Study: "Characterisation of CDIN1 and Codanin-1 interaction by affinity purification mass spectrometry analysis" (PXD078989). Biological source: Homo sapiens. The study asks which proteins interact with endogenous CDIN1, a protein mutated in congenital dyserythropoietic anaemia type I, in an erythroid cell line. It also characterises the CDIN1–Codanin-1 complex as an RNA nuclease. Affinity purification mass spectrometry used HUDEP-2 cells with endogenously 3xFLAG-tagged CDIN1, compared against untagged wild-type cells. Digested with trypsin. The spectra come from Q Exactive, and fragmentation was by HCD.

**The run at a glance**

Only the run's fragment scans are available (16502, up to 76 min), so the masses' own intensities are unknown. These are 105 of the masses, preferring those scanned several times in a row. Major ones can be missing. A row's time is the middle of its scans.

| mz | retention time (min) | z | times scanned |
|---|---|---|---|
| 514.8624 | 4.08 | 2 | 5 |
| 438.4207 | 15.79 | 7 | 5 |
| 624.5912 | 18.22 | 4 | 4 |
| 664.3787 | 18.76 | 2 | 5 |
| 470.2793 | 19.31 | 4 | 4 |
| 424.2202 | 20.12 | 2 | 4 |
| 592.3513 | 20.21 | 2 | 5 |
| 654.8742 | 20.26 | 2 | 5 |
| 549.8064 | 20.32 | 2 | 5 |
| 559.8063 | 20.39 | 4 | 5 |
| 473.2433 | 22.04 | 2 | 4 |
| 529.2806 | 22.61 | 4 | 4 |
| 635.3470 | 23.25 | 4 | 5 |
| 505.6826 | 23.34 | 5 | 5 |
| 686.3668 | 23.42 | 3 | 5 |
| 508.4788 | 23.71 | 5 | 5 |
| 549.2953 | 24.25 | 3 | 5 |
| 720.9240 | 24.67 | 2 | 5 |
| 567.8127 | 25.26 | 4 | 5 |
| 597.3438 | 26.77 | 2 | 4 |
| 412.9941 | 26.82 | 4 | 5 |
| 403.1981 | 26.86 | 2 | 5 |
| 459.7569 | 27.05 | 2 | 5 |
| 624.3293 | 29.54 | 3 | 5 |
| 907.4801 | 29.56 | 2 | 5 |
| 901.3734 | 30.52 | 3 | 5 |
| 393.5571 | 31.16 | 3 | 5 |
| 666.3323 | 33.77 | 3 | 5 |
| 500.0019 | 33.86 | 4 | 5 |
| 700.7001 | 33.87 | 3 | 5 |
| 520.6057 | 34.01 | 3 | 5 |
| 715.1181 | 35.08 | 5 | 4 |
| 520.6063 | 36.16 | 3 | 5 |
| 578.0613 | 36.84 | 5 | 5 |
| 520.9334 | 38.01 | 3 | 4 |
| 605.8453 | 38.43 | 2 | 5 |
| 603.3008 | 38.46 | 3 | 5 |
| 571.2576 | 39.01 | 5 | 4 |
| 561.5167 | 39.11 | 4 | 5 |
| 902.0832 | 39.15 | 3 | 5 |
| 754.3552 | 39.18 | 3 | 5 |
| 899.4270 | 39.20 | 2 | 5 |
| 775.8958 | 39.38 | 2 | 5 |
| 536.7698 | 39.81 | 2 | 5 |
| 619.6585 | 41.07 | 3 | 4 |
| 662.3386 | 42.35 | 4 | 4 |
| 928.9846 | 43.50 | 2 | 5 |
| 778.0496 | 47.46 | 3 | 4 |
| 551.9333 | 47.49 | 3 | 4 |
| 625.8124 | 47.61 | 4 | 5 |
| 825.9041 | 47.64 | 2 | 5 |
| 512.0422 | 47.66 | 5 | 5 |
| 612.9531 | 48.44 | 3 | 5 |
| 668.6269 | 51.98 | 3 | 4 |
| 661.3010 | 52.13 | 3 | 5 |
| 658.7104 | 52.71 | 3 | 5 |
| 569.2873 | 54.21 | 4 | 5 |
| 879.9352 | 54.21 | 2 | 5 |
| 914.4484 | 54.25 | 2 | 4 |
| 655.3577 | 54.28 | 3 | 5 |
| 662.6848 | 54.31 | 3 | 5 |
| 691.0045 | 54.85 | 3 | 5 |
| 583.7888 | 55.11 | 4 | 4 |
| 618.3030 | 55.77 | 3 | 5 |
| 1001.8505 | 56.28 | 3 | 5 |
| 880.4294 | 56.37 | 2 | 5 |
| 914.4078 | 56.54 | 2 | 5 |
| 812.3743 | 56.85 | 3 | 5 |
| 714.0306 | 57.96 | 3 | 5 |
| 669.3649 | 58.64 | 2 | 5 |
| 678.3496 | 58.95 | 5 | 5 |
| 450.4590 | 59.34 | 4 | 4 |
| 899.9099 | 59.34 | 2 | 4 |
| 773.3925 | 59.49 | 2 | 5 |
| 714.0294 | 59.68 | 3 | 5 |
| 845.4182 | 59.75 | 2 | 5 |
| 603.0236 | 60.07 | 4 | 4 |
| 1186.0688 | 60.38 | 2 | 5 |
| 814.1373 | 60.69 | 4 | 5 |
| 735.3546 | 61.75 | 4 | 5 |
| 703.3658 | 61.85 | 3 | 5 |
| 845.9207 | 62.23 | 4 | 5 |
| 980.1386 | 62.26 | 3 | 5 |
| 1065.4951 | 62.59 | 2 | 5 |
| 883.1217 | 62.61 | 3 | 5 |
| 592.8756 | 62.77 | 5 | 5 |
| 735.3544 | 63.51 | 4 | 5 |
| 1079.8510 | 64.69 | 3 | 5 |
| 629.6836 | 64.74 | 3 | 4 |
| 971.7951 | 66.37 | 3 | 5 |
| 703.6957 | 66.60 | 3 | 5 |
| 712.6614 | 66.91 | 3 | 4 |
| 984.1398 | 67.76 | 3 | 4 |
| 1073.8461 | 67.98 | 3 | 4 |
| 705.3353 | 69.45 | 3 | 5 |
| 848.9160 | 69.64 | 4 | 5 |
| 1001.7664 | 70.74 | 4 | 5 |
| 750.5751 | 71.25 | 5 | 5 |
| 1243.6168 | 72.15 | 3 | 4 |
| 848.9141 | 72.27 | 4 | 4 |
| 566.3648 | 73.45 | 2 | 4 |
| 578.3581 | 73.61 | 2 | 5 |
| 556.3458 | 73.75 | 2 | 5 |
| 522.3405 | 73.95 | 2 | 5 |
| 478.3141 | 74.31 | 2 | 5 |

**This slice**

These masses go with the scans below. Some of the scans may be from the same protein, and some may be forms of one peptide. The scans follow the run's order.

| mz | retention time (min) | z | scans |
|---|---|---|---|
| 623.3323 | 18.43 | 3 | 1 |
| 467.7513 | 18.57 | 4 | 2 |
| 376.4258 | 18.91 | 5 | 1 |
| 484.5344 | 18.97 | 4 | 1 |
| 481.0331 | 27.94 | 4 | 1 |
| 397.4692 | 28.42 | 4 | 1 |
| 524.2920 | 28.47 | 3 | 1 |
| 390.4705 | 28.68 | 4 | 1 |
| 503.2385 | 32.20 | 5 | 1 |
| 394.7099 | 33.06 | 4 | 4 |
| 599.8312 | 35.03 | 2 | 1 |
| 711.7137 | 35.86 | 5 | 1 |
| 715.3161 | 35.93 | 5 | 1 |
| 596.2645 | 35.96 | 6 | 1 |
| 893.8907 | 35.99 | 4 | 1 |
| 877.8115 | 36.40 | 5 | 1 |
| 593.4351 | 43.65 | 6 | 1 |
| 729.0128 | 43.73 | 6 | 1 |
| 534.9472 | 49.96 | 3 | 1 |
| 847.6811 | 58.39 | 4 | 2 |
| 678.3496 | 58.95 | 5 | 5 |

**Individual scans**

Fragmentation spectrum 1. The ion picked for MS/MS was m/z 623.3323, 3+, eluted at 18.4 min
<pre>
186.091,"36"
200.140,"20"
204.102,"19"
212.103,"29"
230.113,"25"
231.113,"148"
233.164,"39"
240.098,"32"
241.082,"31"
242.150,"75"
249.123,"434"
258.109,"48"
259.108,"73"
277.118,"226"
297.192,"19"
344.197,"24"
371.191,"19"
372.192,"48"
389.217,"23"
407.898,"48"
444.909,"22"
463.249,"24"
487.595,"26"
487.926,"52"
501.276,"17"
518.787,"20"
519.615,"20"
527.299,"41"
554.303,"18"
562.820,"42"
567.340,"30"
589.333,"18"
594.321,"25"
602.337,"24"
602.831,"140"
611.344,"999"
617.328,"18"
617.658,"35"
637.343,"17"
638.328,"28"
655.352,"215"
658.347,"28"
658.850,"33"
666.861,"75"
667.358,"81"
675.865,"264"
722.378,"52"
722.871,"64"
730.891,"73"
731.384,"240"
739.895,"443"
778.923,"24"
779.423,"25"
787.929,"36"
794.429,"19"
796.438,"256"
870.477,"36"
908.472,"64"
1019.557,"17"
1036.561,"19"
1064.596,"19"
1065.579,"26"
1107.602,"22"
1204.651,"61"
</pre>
Ion assignments:
501.28  y4
655.35  y6
463.25  y8^2+
527.30  y9^2+
562.82  y10^2+
611.34  y11^2+
675.87  y12^2+
739.90  y13^2+
796.44  y14^2+
277.12  b2
637.34  y6-H2O
638.33  y6-NH3
794.43  y7-NH3
908.47  y8-NH3
1036.56  y9-NH3
518.79  y9-NH3^2+
1107.60  y10-NH3
554.30  y10-NH3^2+
1204.65  y11-NH3
602.34  y11-H2O^2+
602.83  y11-NH3^2+
666.86  y12-H2O^2+
667.36  y12-NH3^2+
730.89  y13-H2O^2+
731.38  y13-NH3^2+
787.93  y14-NH3^2+
259.11  b2-H2O
372.19  b3-H2O
249.12  a2
617.33  p-H2O^3+
617.66  p-NH3^3+
200.14  internal-AK
212.10  internal-QT-H2O
230.11  internal-QT
240.10  internal-QE-H2O
242.15  internal-IQ
258.11  internal-QE
297.19  internal-PAK
371.19  internal-IQE
389.22  internal-FIQ
567.34  internal-PAKNR
Best candidate: EFIQEPAKNRPGPQTR
Assignment confidence: confident

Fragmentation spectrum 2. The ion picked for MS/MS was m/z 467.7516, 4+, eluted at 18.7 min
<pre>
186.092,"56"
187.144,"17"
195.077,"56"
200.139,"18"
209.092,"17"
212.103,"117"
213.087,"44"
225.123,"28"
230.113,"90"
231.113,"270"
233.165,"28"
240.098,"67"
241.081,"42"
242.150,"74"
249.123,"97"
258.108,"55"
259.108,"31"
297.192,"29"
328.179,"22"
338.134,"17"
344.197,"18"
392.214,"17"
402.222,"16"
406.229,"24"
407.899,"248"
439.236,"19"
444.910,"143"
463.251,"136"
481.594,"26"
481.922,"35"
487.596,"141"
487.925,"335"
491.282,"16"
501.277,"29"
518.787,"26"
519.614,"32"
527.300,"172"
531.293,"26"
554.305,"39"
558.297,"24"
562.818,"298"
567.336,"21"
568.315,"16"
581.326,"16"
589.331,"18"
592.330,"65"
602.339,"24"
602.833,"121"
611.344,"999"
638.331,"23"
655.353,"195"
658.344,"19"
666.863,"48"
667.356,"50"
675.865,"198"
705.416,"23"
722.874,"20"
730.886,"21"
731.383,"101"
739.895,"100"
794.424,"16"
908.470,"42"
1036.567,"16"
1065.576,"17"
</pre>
The same neutral mass as scan 1, at another charge and at about the same time. Recurring here: scan 1's y4, y6, y8^2+, y9^2+, y10^2+, y11^2+, y12^2+ and y13^2+.
Ion assignments:
501.28  y4
558.30  y5
655.35  y6
328.18  y6^2+
406.23  y7^2+
463.25  y8^2+
527.30  y9^2+
562.82  y10^2+
611.34  y11^2+
407.90  y11^3+
675.87  y12^2+
739.90  y13^2+
531.29  y14^3+
638.33  y6-NH3
794.42  y7-NH3
908.47  y8-NH3
1036.57  y9-NH3
518.79  y9-NH3^2+
554.31  y10-NH3^2+
602.34  y11-H2O^2+
602.83  y11-NH3^2+
666.86  y12-H2O^2+
667.36  y12-NH3^2+
730.89  y13-H2O^2+
731.38  y13-NH3^2+
259.11  b2-H2O
249.12  a2
200.14  internal-AK
212.10  internal-QT-H2O
230.11  internal-QT
240.10  internal-QE-H2O
242.15  internal-IQ
258.11  internal-QE
297.19  internal-PAK
567.34  internal-PAKNR
Best candidate: EFIQEPAKNRPGPQTR
Assignment confidence: confident

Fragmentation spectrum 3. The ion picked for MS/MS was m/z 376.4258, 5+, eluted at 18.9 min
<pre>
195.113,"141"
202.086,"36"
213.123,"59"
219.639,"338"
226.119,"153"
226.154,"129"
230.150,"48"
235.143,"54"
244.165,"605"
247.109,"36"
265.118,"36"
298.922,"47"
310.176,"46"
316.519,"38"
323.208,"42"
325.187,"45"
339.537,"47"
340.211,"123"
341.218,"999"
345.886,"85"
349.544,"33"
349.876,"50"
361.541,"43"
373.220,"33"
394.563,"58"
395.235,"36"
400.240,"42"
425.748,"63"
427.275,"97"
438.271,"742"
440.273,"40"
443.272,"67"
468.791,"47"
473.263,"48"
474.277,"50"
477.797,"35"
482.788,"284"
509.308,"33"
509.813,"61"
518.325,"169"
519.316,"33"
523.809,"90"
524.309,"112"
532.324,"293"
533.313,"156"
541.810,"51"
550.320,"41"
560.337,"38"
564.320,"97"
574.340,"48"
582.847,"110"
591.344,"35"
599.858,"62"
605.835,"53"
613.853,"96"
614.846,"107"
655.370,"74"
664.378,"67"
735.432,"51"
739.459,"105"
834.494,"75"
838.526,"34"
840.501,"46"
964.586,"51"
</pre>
Ion assignments:
244.17  y2
341.22  y3
438.27  y4
219.64  y4^2+
550.32  y15^3+
230.15  b2
443.27  b4
739.46  b7
482.79  b9^2+
532.32  b10^2+
613.85  b11^2+
664.38  b12^2+
226.15  y2-H2O
323.21  y3-H2O
213.12  b2-NH3
474.28  b9-NH3^2+
523.81  b10-NH3^2+
655.37  b12-H2O^2+
195.11  internal-PP
226.12  internal-PQ
247.11  internal-YT-H2O
265.12  internal-YT
325.19  internal-PQV
524.31  b10-NH3^2+ M+1
Best candidate: TKGRPKAPQVYTIPPPK
Assignment confidence: confident

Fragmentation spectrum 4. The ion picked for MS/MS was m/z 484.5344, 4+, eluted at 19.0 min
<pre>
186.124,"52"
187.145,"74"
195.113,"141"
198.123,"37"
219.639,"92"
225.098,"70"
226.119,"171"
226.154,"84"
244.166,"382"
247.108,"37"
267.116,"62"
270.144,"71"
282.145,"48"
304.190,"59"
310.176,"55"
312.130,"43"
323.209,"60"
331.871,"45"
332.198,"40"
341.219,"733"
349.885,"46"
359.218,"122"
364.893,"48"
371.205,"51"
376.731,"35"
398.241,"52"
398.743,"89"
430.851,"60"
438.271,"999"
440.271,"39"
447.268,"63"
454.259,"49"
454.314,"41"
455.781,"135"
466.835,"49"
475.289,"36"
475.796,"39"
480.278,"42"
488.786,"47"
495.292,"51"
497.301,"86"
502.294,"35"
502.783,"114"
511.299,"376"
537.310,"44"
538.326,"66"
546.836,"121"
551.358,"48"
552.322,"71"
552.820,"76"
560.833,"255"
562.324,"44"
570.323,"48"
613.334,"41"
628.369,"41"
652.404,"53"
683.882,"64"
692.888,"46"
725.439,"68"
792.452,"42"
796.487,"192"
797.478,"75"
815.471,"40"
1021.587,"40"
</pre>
Ion assignments:
244.17  y2
341.22  y3
438.27  y4
219.64  y4^2+
551.36  y5
652.40  y6
815.47  y7
570.32  y10^2+
725.44  b6
796.49  b7
398.74  b7^2+
447.27  b8^2+
1021.59  b9
511.30  b9^2+
560.83  b10^2+
692.89  b12^2+
226.15  y2-H2O
323.21  y3-H2O
270.14  b2-NH3
502.29  b9-H2O^2+
502.78  b9-NH3^2+
552.32  b10-NH3^2+
683.88  b12-H2O^2+
480.28  p-NH3^4+
195.11  internal-PP
198.12  internal-PQ-CO
226.12  internal-PQ
552.82  b10-NH3^2+ M+1
Best candidate: TK(cam)GRPKAPQVYTIPPPK
Assignment confidence: unlikely
Alternative assignments: TKGRPK(cam)APQVYTIPPPK (unlikely); (cam)-TKGRPKAPQVYTIPPPK (unlikely)
Same sequence; the site is what is uncertain.

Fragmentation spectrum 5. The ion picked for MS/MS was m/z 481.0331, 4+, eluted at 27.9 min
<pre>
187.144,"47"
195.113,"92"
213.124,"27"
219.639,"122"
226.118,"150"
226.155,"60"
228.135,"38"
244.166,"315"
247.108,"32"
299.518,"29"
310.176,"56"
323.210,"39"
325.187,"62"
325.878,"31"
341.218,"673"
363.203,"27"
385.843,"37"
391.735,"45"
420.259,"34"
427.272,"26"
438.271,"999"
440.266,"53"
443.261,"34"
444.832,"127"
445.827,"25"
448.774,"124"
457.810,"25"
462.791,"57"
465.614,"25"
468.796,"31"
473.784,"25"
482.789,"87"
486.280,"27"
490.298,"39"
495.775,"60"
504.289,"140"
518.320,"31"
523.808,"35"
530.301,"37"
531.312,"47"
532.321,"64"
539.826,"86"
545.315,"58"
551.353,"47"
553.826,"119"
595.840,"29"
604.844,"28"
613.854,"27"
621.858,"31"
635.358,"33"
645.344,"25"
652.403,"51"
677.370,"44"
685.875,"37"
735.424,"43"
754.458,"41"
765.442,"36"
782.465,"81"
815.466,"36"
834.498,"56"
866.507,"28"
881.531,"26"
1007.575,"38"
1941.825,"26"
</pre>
Relative to scan 3, the neutral mass is about 43.01 Da heavier. Recurring here: that scan's y2, y3, y4 and y4^2+. Moved by the same mass, divided by the ion's charge: that scan's b4 to 486.28, b7 to 782.47, b9^2+ to 504.29, b10^2+ to 553.83, b11^2+ to 635.36.
Ion assignments:
244.17  y2
341.22  y3
438.27  y4
219.64  y4^2+
551.35  y5
652.40  y6
815.47  y7
531.31  y14^3+
486.28  b4
195.11  b5^3+
782.47  b7
391.74  b7^2+
440.27  b8^2+
1007.58  b9
504.29  b9^2+
553.83  b10^2+
635.36  b11^2+
685.88  b12^2+
226.16  y2-H2O
323.21  y3-H2O
420.26  y4-H2O
765.44  b7-NH3
495.78  b9-NH3^2+
545.32  b10-NH3^2+
677.37  b12-NH3^2+
226.12  internal-PQ
228.14  internal-QV
325.19  internal-PQV
Best candidate: (carb)-TKGRPKAPQVYTIPPPK
Assignment confidence: possible
Alternative assignments: TK(carb)GRPKAPQVYTIPPPK (unlikely)
Same sequence; the site is what is uncertain.

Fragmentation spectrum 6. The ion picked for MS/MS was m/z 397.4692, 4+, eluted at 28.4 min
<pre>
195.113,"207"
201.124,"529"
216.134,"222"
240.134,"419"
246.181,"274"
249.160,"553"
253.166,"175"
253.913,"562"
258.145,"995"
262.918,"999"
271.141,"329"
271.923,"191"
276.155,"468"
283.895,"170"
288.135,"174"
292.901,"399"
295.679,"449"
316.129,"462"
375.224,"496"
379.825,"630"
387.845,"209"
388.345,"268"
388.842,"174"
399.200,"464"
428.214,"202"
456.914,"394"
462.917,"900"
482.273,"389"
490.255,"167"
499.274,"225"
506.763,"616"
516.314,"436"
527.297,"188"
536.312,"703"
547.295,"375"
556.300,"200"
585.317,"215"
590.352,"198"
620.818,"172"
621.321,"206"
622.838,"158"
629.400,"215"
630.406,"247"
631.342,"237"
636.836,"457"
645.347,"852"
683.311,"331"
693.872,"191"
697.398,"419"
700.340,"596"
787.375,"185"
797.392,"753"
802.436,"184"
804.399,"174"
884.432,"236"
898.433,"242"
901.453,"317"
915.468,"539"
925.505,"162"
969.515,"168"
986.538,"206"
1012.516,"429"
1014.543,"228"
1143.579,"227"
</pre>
Ion assignments:
276.16  y2
375.22  y3
590.35  y5
295.68  y5^2+
802.44  y7
536.31  y9^2+
645.35  y10^2+
693.87  y11^2+
462.92  y11^3+
201.12  b2
258.15  y2-H2O
636.84  y10-NH3^2+
490.26  b8-H2O^2+
428.21  internal-PDSK
482.27  internal-IRPD
585.32  internal-PW(diox)IR
797.39  internal-PW(diox)IRPD
Best candidate: LSPW(diox)IRPDSKVEK
Assignment confidence: probable

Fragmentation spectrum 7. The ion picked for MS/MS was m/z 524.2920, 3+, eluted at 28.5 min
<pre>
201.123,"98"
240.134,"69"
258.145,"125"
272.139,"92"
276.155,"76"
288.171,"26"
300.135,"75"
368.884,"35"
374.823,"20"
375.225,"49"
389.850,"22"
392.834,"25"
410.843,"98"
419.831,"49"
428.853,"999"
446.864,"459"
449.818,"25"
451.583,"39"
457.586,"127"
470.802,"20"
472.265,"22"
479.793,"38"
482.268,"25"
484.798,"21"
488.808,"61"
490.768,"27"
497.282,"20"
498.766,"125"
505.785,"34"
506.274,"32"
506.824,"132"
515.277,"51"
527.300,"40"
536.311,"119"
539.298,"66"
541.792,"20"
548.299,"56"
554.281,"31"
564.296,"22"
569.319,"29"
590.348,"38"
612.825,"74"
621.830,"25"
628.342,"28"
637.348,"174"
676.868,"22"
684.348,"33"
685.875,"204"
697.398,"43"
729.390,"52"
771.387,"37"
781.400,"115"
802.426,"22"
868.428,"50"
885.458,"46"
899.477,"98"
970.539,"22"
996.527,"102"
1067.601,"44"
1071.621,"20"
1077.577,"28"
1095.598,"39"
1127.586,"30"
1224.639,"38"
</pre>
Compared with scan 6, the neutral mass is about 15.99 Da lighter. The peaks in common include scan 6's b2, y2, y3, y5, y7 and y9^2+. Moved by the same mass, divided by the ion's charge: scan 6's y10^2+ to 637.35, y11^2+ to 685.88, y11^3+ to 457.59.
Ion assignments:
276.16  y2
375.23  y3
590.35  y5
802.43  y7
1071.62  y9
536.31  y9^2+
637.35  y10^2+
685.88  y11^2+
457.59  y11^3+
729.39  y12^2+
201.12  b2
258.15  y2-H2O
628.34  y10-H2O^2+
676.87  y11-H2O^2+
472.27  internal-W(ox)IR
569.32  internal-PW(ox)IR
781.40  internal-PW(ox)IRPD
Best candidate: LSPW(ox)IRPDSKVEK
Assignment confidence: likely

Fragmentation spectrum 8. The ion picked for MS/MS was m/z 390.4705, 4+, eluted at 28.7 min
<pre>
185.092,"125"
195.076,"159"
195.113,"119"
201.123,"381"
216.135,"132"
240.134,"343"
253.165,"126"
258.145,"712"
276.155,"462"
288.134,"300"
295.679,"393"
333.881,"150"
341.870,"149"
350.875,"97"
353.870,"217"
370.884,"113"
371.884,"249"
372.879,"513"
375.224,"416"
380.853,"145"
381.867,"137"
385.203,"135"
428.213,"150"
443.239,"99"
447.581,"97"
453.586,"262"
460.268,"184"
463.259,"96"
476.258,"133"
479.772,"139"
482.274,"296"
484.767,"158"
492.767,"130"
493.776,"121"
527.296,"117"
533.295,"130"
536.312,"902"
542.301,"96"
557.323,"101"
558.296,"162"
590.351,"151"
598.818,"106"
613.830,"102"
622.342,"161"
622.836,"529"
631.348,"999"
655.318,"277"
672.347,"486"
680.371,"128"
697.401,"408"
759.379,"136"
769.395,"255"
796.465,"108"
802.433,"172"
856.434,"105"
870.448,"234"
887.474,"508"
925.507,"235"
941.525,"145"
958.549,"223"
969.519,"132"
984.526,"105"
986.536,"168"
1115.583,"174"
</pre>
Compared with scan 6, this peptide measures about 27.99 Da lighter. Shared peaks include that scan's b2, y2, y3, y5, y5^2+, y7 and y9^2+. Moved by the same mass, divided by the ion's charge: that scan's y10^2+ to 631.35, y11^3+ to 453.59.
Ion assignments:
276.16  y2
375.22  y3
590.35  y5
295.68  y5^2+
802.43  y7
479.77  y8^2+
536.31  y9^2+
631.35  y10^2+
453.59  y11^3+
201.12  b2
969.52  b8
258.15  y2-H2O
622.34  y10-H2O^2+
622.84  y10-NH3^2+
476.26  b8-H2O^2+
941.53  a8
185.09  internal-SP
216.14  internal-SK
288.13  internal-PW(kyn)
428.21  internal-PDSK
460.27  internal-W(kyn)IR
482.27  internal-IRPD
557.32  internal-PW(kyn)IR
769.40  internal-PW(kyn)IRPD
Best candidate: LSPW(kyn)IRPDSKVEK
Assignment confidence: probable

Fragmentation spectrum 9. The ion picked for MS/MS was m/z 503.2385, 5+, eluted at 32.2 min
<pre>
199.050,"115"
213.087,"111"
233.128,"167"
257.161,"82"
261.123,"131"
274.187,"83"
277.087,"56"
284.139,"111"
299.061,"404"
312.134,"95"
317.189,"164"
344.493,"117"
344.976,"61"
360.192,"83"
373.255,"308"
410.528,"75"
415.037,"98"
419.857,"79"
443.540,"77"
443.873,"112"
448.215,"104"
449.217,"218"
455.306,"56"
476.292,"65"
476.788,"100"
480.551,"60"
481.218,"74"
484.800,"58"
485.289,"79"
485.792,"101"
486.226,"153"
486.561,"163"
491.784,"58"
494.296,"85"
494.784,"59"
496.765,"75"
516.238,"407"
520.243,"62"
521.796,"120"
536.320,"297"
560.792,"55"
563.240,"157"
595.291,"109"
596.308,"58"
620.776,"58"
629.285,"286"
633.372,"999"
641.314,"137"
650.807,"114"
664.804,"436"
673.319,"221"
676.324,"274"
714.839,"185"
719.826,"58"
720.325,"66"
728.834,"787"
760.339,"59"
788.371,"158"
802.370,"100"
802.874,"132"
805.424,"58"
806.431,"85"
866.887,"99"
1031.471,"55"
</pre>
Ion assignments:
274.19  y2
373.26  y3
536.32  y4
633.37  y5
317.19  y5^2+
760.34  b6
1031.47  b8
516.24  b8^2+
344.49  b8^3+
629.29  b10^2+
419.86  b10^3+
664.80  b11^2+
443.54  b11^3+
728.83  b12^2+
486.23  b12^3+
802.37  b13^2+
866.89  b14^2+
257.16  y2-NH3
520.24  y8-NH3^2+
620.78  b10-NH3^2+
719.83  b12-H2O^2+
720.33  b12-NH3^2+
213.09  internal-DP
233.13  internal-PY-CO
261.12  internal-PY
277.09  internal-EM(ox)
360.19  internal-PYV
443.87  b11^3+ M+1
486.56  b12^3+ M+1
802.87  b13^2+ M+1
Best candidate: AC(cam)REKDRDPEAQFEM(ox)PYVVR
Assignment confidence: confident

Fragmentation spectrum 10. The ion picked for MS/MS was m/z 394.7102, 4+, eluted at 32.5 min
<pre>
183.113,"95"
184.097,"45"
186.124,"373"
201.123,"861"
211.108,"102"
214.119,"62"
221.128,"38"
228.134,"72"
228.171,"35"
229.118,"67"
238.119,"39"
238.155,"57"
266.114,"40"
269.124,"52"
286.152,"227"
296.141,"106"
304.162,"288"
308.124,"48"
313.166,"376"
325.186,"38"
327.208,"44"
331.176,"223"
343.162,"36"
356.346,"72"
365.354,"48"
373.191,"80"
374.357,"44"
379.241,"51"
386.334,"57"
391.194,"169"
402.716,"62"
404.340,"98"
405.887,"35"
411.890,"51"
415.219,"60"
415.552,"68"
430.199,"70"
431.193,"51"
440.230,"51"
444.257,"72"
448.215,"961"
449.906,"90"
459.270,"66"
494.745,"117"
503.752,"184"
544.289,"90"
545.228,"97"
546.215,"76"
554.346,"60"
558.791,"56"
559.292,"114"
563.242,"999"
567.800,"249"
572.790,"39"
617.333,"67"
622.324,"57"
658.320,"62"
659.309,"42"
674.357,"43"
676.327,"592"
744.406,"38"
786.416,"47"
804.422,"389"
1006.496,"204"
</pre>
Ion assignments:
304.16  y2
391.19  y3
448.22  y4
563.24  y5
676.33  y6
804.42  y7
402.72  y7^2+
1006.50  y8
503.75  y8^2+
567.80  y9^2+
617.33  y10^2+
411.89  y10^3+
674.36  y11^2+
449.91  y11^3+
229.12  b2
343.16  b3
286.15  y2-H2O
431.19  y4-NH3
545.23  y5-H2O
546.22  y5-NH3
658.32  y6-H2O
786.42  y7-H2O
494.75  y8-H2O^2+
558.79  y9-H2O^2+
559.29  y9-NH3^2+
211.11  b2-H2O
201.12  a2
186.12  internal-NV-CO
214.12  internal-NV
228.13  internal-IN
228.17  internal-VK
331.18  internal-KW(ox)
459.27  internal-KW(ox)K
544.29  internal-NVKW(ox)
Best candidate: DINVKW(ox)KIDGSER
Assignment confidence: probable

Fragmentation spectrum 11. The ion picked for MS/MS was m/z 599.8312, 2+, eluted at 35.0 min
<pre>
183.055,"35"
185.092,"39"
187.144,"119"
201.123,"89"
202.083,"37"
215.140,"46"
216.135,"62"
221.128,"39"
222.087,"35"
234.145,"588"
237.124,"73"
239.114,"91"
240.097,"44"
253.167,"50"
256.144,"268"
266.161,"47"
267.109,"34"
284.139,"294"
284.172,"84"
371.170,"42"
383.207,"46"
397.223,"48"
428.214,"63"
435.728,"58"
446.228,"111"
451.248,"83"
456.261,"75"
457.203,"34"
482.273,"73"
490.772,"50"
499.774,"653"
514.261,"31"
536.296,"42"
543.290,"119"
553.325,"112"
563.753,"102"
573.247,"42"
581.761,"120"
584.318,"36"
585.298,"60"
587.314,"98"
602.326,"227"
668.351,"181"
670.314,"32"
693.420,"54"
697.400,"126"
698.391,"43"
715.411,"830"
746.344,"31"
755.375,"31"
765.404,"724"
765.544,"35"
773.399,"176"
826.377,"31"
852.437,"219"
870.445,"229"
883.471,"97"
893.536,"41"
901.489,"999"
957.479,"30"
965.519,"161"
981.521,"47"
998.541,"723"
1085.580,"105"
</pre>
Relative to scan 6, this peptide measures about 388.20 Da lighter. Recurring here: scan 6's b2. Shifted by that mass, divided by the ion's charge: that scan's y10^2+ to 451.25 (y7^2+ here), y11^2+ to 499.77 (y8^2+ here).
Ion assignments:
234.15  y2
446.23  y4
602.33  y5
715.41  y6
901.49  y7
451.25  y7^2+
998.54  y8
499.77  y8^2+
1085.58  y9
543.29  y9^2+
201.12  b2
965.52  b8
216.14  y2-H2O
428.21  y4-H2O
584.32  y5-H2O
585.30  y5-NH3
697.40  y6-H2O
883.47  y7-H2O
981.52  y8-NH3
490.77  y8-H2O^2+
185.09  internal-SP
256.14  internal-PW-CO
284.14  internal-PW
371.17  internal-SPW
397.22  internal-PWI
482.27  internal-IRPD
553.33  internal-PWIR
765.40  internal-PWIRPD
Best candidate: LSPWIRPDSK
Assignment confidence: confident

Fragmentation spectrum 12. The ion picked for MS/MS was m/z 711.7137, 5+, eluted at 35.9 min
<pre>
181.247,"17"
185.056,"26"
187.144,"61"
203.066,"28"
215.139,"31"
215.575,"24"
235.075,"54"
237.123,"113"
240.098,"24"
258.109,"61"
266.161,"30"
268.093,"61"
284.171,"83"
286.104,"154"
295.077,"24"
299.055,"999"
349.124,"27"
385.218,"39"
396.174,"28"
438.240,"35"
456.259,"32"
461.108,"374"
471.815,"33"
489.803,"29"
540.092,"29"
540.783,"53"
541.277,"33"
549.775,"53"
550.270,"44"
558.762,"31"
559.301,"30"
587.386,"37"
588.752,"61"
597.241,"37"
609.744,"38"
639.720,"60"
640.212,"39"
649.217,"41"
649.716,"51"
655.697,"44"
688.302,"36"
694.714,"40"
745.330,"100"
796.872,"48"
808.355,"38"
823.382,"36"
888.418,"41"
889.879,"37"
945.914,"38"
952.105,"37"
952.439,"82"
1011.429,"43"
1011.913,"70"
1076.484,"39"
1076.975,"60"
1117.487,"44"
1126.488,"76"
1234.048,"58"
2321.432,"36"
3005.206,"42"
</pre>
Ion assignments:
284.17  y2
385.22  y3
456.26  y4
745.33  y6
597.24  y10^2+
808.36  y13^2+
889.88  y14^2+
1011.91  y16^2+
1126.49  y18^2+
952.11  y24^3+
203.07  b2
266.16  y2-H2O
438.24  y4-H2O
1117.49  y18-H2O^2+
185.06  b2-H2O
286.10  b3-H2O
952.44  y24^3+ M+1
Best candidate: DSTYSM(ox)SSTLTLTKDEYERHN(-nh3)SYTC(cam)EATHK
Assignment confidence: unlikely

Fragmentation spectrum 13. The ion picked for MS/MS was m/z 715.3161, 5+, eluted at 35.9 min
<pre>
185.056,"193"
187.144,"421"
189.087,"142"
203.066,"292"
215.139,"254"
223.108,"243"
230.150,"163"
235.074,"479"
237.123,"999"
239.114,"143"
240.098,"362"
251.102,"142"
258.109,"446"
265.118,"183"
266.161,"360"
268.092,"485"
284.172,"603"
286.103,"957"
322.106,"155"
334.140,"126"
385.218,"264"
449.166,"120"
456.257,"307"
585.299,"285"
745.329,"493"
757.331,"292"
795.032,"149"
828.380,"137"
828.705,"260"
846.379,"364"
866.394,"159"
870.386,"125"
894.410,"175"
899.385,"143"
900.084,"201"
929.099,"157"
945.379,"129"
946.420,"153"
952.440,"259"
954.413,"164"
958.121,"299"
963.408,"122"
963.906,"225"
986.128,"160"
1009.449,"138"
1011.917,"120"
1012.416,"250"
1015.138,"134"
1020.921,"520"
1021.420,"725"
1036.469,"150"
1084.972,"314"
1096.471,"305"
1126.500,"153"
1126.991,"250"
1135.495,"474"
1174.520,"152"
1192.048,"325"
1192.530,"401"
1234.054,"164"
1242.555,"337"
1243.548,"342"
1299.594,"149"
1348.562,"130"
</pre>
Ion assignments:
284.17  y2
385.22  y3
456.26  y4
585.30  y5
745.33  y6
846.38  y7
1009.45  y8
1096.47  y9
1348.56  y11
963.41  y15^2+
1020.92  y16^2+
1084.97  y17^2+
1135.50  y18^2+
757.33  y18^3+
1192.05  y19^2+
795.03  y19^3+
1242.56  y20^2+
828.71  y20^3+
866.39  y21^3+
900.08  y22^3+
929.10  y23^3+
958.12  y24^3+
203.07  b2
266.16  y2-H2O
828.38  y7-H2O
954.41  y15-H2O^2+
1011.92  y16-H2O^2+
1012.42  y16-NH3^2+
1126.50  y18-H2O^2+
1126.99  y18-NH3^2+
1234.05  y20-NH3^2+
185.06  b2-H2O
286.10  b3-H2O
449.17  b4-H2O
187.14  internal-TL-CO
189.09  internal-ST
215.14  internal-TL
223.11  internal-YS-CO
230.15  internal-TK
235.07  internal-SM(ox)
237.12  internal-TY-CO
239.11  internal-TH
251.10  internal-YS
265.12  internal-TY
322.11  internal-SM(ox)S
963.91  y15^2+ M+1
1021.42  y16^2+ M+1
Best candidate: DSTYSM(ox)SSTLTLTKDEYERHN(deam)SYTC(cam)EATHK
Assignment confidence: probable

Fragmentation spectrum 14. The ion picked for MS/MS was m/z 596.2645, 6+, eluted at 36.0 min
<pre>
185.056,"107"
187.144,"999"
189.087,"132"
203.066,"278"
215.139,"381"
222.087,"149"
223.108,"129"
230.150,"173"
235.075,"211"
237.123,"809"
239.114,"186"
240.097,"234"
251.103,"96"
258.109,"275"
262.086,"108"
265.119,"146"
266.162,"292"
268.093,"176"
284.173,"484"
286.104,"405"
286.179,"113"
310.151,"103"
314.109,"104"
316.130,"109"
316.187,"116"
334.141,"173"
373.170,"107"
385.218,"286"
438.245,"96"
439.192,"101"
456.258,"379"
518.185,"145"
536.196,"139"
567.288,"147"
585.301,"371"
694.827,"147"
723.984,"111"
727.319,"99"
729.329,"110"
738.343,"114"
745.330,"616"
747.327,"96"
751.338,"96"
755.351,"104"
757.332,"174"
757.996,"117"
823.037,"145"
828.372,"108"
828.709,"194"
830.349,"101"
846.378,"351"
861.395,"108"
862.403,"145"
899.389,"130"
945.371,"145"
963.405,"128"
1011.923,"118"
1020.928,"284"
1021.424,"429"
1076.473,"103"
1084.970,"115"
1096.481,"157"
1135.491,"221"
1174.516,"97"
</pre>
Same neutral mass as scan 13, in a different charge state and at about the same time. Shared peaks include scan 13's y7, y9, y15^2+, y16^2+, y17^2+, y18^2+, y18^3+ and y20^3+.
Ion assignments:
284.17  y2
385.22  y3
456.26  y4
585.30  y5
745.33  y6
373.17  y6^2+
846.38  y7
1096.48  y9
963.41  y15^2+
1020.93  y16^2+
1084.97  y17^2+
1135.49  y18^2+
757.33  y18^3+
828.71  y20^3+
203.07  b2
266.16  y2-H2O
438.25  y4-H2O
567.29  y5-H2O
727.32  y6-H2O
828.37  y7-H2O
1011.92  y16-H2O^2+
185.06  b2-H2O
286.10  b3-H2O
536.20  b5-H2O
187.14  internal-TL-CO
189.09  internal-ST
215.14  internal-TL
223.11  internal-YS-CO
230.15  internal-TK
235.08  internal-SM(ox)
237.12  internal-TY-CO
239.11  internal-TH
251.10  internal-YS
262.09  internal-TC(cam)
265.12  internal-TY
310.15  internal-ATH
316.19  internal-TLT
439.19  internal-EATH
1021.42  y16^2+ M+1
Best candidate: DSTYSM(ox)SSTLTLTKDEYERHN(deam)SYTC(cam)EATHK
Assignment confidence: probable

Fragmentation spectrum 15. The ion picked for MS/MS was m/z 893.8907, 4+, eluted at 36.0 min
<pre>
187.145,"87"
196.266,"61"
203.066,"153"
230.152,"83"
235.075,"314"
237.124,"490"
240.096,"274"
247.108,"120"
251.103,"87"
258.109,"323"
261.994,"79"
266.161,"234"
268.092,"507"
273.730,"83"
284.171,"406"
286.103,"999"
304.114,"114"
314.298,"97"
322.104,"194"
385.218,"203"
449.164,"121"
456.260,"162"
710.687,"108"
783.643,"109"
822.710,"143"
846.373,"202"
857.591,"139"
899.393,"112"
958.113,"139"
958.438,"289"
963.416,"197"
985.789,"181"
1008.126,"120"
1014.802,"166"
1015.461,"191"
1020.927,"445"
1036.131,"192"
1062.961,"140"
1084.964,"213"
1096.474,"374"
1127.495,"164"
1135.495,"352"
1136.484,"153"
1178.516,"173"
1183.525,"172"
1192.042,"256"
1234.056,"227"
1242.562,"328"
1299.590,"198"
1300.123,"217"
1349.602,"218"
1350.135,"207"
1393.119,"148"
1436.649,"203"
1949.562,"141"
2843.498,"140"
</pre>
Same neutral mass as scan 14, at another charge and at about the same time. Recurring here: that scan's y3, y4, y7, y9, y15^2+, y16^2+, y17^2+ and y18^2+.
Ion assignments:
284.17  y2
385.22  y3
456.26  y4
846.37  y7
1096.47  y9
963.42  y15^2+
1020.93  y16^2+
1084.96  y17^2+
1135.50  y18^2+
1192.04  y19^2+
1242.56  y20^2+
1349.60  y22^2+
1393.12  y23^2+
1436.65  y24^2+
958.11  y24^3+
1036.13  y26^3+
203.07  b2
304.11  b3
266.16  y2-H2O
1183.53  y19-NH3^2+
1234.06  y20-NH3^2+
286.10  b3-H2O
449.16  b4-H2O
230.15  internal-TK
235.08  internal-SM(ox)
251.10  internal-YS
Best candidate: DSTYSM(ox)SSTLTLTKDEYERHN(deam)SYTC(cam)EATHK
Assignment confidence: probable

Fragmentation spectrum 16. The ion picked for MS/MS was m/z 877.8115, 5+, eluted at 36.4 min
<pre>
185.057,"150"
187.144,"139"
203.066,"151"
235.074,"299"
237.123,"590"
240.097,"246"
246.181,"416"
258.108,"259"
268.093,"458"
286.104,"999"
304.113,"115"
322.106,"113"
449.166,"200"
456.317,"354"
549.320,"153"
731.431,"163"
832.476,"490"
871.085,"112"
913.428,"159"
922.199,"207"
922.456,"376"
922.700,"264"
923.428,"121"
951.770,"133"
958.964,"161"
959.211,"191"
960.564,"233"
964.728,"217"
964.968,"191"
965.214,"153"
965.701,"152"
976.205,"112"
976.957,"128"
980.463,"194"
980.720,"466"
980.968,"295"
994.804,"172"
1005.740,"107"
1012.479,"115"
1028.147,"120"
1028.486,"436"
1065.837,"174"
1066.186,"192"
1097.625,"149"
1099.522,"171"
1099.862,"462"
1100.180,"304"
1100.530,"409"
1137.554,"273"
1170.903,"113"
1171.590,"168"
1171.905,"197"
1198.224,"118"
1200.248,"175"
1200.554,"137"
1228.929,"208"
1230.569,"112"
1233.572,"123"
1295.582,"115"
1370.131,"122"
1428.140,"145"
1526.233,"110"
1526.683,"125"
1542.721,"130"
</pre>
Relative to scan 13, the neutral mass is about 812.48 Da heavier. Recurring here: scan 13's b2. Moved by the same mass, divided by the ion's charge: that scan's y18^3+ to 1028.15 (y26^3+ here), y19^3+ to 1065.84 (y27^3+ here), y20^3+ to 1099.52 (y28^3+ here), y22^3+ to 1170.90 (y30^3+ here), y24^3+ to 1228.93 (y32^3+ here).
Ion assignments:
246.18  y2
456.32  y4
731.43  y7
832.48  y8
960.56  y9
1097.63  y10
549.32  y10^2+
1012.48  y18^2+
913.43  y23^3+
951.77  y24^3+
1028.15  y26^3+
1065.84  y27^3+
1099.52  y28^3+
1170.90  y30^3+
1228.93  y32^3+
203.07  b2
304.11  b3
185.06  b2-H2O
286.10  b3-H2O
449.17  b4-H2O
322.11  internal-SM(ox)S
1099.86  y28^3+ M+1
Best candidate: DSTYSM(ox)SSTLTLTKDEYERHNSYTC(cam)EATHKTSTSPIVK
Assignment confidence: probable

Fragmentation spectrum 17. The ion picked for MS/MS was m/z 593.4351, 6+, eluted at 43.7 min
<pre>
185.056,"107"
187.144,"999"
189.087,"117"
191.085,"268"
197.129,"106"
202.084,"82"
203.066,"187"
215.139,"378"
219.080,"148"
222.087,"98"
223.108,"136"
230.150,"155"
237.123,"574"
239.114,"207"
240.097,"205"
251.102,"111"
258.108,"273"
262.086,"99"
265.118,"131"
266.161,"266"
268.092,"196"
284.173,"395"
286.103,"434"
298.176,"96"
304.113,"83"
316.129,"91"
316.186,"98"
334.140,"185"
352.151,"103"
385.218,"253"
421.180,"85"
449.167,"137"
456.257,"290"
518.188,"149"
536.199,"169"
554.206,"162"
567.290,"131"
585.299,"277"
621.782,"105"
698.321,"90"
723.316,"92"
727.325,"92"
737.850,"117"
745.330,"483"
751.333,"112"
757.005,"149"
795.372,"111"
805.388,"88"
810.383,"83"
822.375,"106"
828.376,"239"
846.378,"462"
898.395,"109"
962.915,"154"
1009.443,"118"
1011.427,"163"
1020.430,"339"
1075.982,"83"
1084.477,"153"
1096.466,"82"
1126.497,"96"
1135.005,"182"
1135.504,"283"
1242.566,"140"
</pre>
Relative to scan 15, the neutral mass is about 16.97 Da lighter. Shared peaks include that scan's b2, b3, y2, y3, y4, y7 and y9.
Ion assignments:
284.17  y2
385.22  y3
456.26  y4
585.30  y5
745.33  y6
846.38  y7
1009.44  y8
1096.47  y9
898.40  y14^2+
962.92  y15^2+
1020.43  y16^2+
1084.48  y17^2+
723.32  y17^3+
1135.01  y18^2+
757.01  y18^3+
828.38  y20^3+
203.07  b2
304.11  b3
554.21  b5
266.16  y2-H2O
567.29  y5-H2O
727.33  y6-H2O
1011.43  y16-H2O^2+
1126.50  y18-NH3^2+
185.06  b2-H2O
286.10  b3-H2O
449.17  b4-H2O
536.20  b5-H2O
187.14  internal-TL-CO
189.09  internal-ST
191.09  internal-SM-CO
197.13  internal-TL-H2O
202.08  internal-NS
215.14  internal-TL
219.08  internal-SM
223.11  internal-YS-CO
230.15  internal-TK
237.12  internal-TY-CO
239.11  internal-TH
251.10  internal-YS
262.09  internal-TC(cam)
265.12  internal-TY
298.18  internal-TLT-H2O
316.19  internal-TLT
334.14  internal-STY-H2O
352.15  internal-STY
1135.50  y18^2+ M+1
Best candidate: DSTYSMSSTLTLTKDEYERHNSYTC(cam)EATHK
Assignment confidence: confident

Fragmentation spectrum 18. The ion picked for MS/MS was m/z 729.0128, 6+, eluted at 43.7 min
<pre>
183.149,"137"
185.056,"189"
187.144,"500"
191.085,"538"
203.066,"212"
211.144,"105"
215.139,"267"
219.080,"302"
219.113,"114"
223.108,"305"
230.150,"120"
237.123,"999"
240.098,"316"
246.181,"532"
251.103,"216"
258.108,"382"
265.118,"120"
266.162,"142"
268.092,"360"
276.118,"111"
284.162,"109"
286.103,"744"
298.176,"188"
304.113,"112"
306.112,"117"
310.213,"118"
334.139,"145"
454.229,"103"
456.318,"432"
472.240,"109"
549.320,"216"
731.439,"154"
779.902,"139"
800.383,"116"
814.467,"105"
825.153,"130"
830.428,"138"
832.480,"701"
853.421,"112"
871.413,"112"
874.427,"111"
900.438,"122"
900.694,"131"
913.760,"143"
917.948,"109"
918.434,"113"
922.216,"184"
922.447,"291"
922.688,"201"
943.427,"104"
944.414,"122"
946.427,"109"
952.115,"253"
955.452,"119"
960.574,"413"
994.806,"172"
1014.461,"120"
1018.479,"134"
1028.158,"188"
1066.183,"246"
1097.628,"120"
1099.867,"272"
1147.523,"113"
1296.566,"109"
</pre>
Relative to scan 16, this peptide measures about 15.99 Da lighter. The peaks in common include scan 16's y2, y4, y7, y8, y9, y10, y10^2+ and y26^3+.
Ion assignments:
246.18  y2
456.32  y4
731.44  y7
832.48  y8
960.57  y9
1097.63  y10
549.32  y10^2+
779.90  y14^2+
830.43  y15^2+
955.45  y17^2+
1028.16  y26^3+
203.07  b2
304.11  b3
814.47  y8-H2O
185.06  b2-H2O
286.10  b3-H2O
276.12  a3
298.18  internal-SPI
306.11  internal-SMS
310.21  internal-PIV
Best candidate: DSTYSMSSTLTLTKDEYERHNSYTC(cam)EATHKTSTSPIVK
Assignment confidence: probable

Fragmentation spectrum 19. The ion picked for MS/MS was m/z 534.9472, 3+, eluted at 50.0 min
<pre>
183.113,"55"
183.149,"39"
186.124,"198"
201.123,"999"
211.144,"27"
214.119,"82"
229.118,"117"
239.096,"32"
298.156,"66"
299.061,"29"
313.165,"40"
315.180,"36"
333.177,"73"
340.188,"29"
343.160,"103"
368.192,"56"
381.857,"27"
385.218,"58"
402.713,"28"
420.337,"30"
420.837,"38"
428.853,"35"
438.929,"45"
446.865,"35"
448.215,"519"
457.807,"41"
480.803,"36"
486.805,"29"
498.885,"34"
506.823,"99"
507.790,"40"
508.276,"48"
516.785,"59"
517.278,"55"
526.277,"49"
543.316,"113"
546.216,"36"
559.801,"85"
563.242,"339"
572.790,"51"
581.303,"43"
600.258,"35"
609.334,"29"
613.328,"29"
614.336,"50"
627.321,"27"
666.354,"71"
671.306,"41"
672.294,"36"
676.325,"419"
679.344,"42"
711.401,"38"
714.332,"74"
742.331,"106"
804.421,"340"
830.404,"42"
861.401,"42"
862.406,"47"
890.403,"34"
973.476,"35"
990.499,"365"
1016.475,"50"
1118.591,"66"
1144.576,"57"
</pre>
Compared with scan 10, this peptide measures about 27.01 Da heavier. Recurring here: that scan's y4, y5, y6, y7 and y7^2+.
Ion assignments:
448.22  y4
563.24  y5
676.33  y6
804.42  y7
402.71  y7^2+
990.50  y8
1118.59  y9
559.80  y9^2+
609.33  y10^2+
666.35  y11^2+
613.33  b5
546.22  y5-NH3
973.48  y8-NH3
Best candidate: (carb)-DINVKWKIDGSER
Assignment confidence: likely
Alternative assignments: DINVK(carb)WKIDGSER (unlikely)
Same sequence; the site is what is uncertain.

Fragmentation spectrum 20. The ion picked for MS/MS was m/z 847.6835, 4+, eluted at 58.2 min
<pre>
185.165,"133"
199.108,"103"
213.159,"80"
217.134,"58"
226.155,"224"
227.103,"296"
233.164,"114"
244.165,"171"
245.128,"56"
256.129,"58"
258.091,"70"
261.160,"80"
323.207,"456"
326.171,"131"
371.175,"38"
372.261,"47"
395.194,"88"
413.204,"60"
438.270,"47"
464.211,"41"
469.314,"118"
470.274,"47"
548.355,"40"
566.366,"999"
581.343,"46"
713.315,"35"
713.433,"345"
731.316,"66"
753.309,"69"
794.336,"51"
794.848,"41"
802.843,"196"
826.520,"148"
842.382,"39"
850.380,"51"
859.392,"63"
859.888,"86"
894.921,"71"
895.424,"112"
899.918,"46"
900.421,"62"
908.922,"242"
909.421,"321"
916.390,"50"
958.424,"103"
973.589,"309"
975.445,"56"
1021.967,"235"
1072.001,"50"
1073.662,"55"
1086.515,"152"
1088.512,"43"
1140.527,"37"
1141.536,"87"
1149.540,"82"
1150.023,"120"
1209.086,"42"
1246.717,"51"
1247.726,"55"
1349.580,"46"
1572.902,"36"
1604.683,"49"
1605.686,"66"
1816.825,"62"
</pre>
Ion assignments:
244.17  y2
372.26  y3
469.31  y4
566.37  y5
713.43  y6
826.52  y7
973.59  y8
1246.72  y11
213.16  b2
581.34  b5
958.42  b8
1086.52  b9
395.19  b10^3+
859.39  b14^2+
1816.83  b15
908.92  b15^2+
1021.97  b17^2+
226.16  y2-H2O
850.38  b14-H2O^2+
899.92  b15-H2O^2+
1149.54  b20-H2O^2+
1150.02  b20-NH3^2+
185.17  a2
199.11  internal-PE-CO
217.13  internal-FP-CO
227.10  internal-PE
233.16  internal-FI-CO
245.13  internal-FP
258.09  internal-PC(cam)
261.16  internal-FI
323.21  internal-PPK
326.17  internal-VPE
371.18  internal-PC(cam)I
413.20  internal-PEVS
470.27  internal-FPPK
859.89  b14^2+ M+1
900.42  b15-H2O^2+ M+1
909.42  b15^2+ M+1
1247.73  y11 M+1
Best candidate: IVPRDC(cam)GC(cam)KPC(cam)IC(cam)TVPEVSSVFIFPPKPK
Assignment confidence: confident

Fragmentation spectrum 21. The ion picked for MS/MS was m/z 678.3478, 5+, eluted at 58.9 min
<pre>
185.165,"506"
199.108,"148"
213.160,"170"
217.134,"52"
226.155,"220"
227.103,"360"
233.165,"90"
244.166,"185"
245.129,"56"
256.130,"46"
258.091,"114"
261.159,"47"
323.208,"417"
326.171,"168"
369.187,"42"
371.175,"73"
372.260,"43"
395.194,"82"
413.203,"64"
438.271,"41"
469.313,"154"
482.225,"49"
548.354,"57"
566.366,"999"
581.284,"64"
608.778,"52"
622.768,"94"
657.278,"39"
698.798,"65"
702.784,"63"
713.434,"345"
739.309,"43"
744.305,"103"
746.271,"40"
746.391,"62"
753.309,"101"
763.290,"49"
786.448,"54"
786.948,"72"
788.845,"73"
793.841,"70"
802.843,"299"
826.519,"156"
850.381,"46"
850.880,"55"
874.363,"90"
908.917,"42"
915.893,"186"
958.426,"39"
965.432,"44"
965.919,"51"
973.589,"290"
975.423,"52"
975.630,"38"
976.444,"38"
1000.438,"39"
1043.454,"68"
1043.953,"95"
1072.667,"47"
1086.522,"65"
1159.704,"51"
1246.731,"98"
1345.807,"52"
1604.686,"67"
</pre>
The same neutral mass as scan 20, in a different charge state. Recurring here: that scan's y2, y3, y4, y5, y6, y7, y8 and y11.
Ion assignments:
244.17  y2
372.26  y3
469.31  y4
566.37  y5
713.43  y6
826.52  y7
973.59  y8
1072.67  y9
1159.70  y10
1246.73  y11
1345.81  y12
786.45  y14^2+
213.16  b2
958.43  b8
1086.52  b9
395.19  b10^3+
908.92  b15^2+
226.16  y2-H2O
850.38  b14-H2O^2+
850.88  b14-NH3^2+
185.17  a2
199.11  internal-PE-CO
217.13  internal-FP-CO
227.10  internal-PE
233.17  internal-FI-CO
245.13  internal-FP
258.09  internal-PC(cam)
261.16  internal-FI
323.21  internal-PPK
326.17  internal-VPE
369.19  internal-PRD
371.18  internal-PC(cam)I
413.20  internal-PEVS
746.27  internal-PRDC(cam)GC(cam)
786.95  y14^2+ M+1
Best candidate: IVPRDC(cam)GC(cam)KPC(cam)IC(cam)TVPEVSSVFIFPPKPK
Assignment confidence: confident

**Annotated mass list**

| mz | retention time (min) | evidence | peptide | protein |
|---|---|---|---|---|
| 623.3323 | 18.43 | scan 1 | EFIQEPAKNRPGPQTR | PRMT5 |
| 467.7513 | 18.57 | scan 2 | EFIQEPAKNRPGPQTR | PRMT5 |
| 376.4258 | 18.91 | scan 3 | TKGRPKAPQVYTIPPPK | - |
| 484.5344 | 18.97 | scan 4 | TK(cam)GRPKAPQVYTIPPPK (only a guess) | - |
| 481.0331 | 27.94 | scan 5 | (carb)-TKGRPKAPQVYTIPPPK (uncertain) | - |
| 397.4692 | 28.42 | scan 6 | LSPW(diox)IRPDSKVEK | PRMT5 |
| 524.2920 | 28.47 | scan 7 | LSPW(ox)IRPDSKVEK (uncertain) | PRMT5, if the peptide is right |
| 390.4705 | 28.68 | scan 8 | LSPW(kyn)IRPDSKVEK | PRMT5 |
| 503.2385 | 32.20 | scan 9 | AC(cam)REKDRDPEAQFEM(ox)PYVVR | PRMT5 |
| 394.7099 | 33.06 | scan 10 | DINVKW(ox)KIDGSER | - |
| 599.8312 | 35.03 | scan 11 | LSPWIRPDSK | PRMT5 |
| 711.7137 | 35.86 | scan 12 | DSTYSM(ox)SSTLTLTKDEYERHN(-nh3)SYTC(cam)EATHK (only a guess) | - |
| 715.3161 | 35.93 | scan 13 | DSTYSM(ox)SSTLTLTKDEYERHN(deam)SYTC(cam)EATHK | - |
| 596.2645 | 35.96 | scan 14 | DSTYSM(ox)SSTLTLTKDEYERHN(deam)SYTC(cam)EATHK | - |
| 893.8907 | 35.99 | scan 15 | DSTYSM(ox)SSTLTLTKDEYERHN(deam)SYTC(cam)EATHK | - |
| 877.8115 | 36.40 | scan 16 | DSTYSM(ox)SSTLTLTKDEYERHNSYTC(cam)EATHKTSTSPIVK | - |
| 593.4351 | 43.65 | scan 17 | DSTYSMSSTLTLTKDEYERHNSYTC(cam)EATHK | - |
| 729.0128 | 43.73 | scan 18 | DSTYSMSSTLTLTKDEYERHNSYTC(cam)EATHKTSTSPIVK | - |
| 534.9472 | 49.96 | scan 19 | (carb)-DINVKWKIDGSER (site uncertain) | - |
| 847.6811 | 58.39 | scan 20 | IVPRDC(cam)GC(cam)KPC(cam)IC(cam)TVPEVSSVFIFPPKPK | - |
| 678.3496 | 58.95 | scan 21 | IVPRDC(cam)GC(cam)KPC(cam)IC(cam)TVPEVSSVFIFPPKPK | - |

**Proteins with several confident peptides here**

- Scans 1, 2, 6, 8, 9 and 11: 4 peptides of Protein arginine N-methyltransferase 5 (PRMT5, O14744). These scans cover residues 53-68, 86-98 and 486-505 of its 637 residues. Scan 7 may belong here too.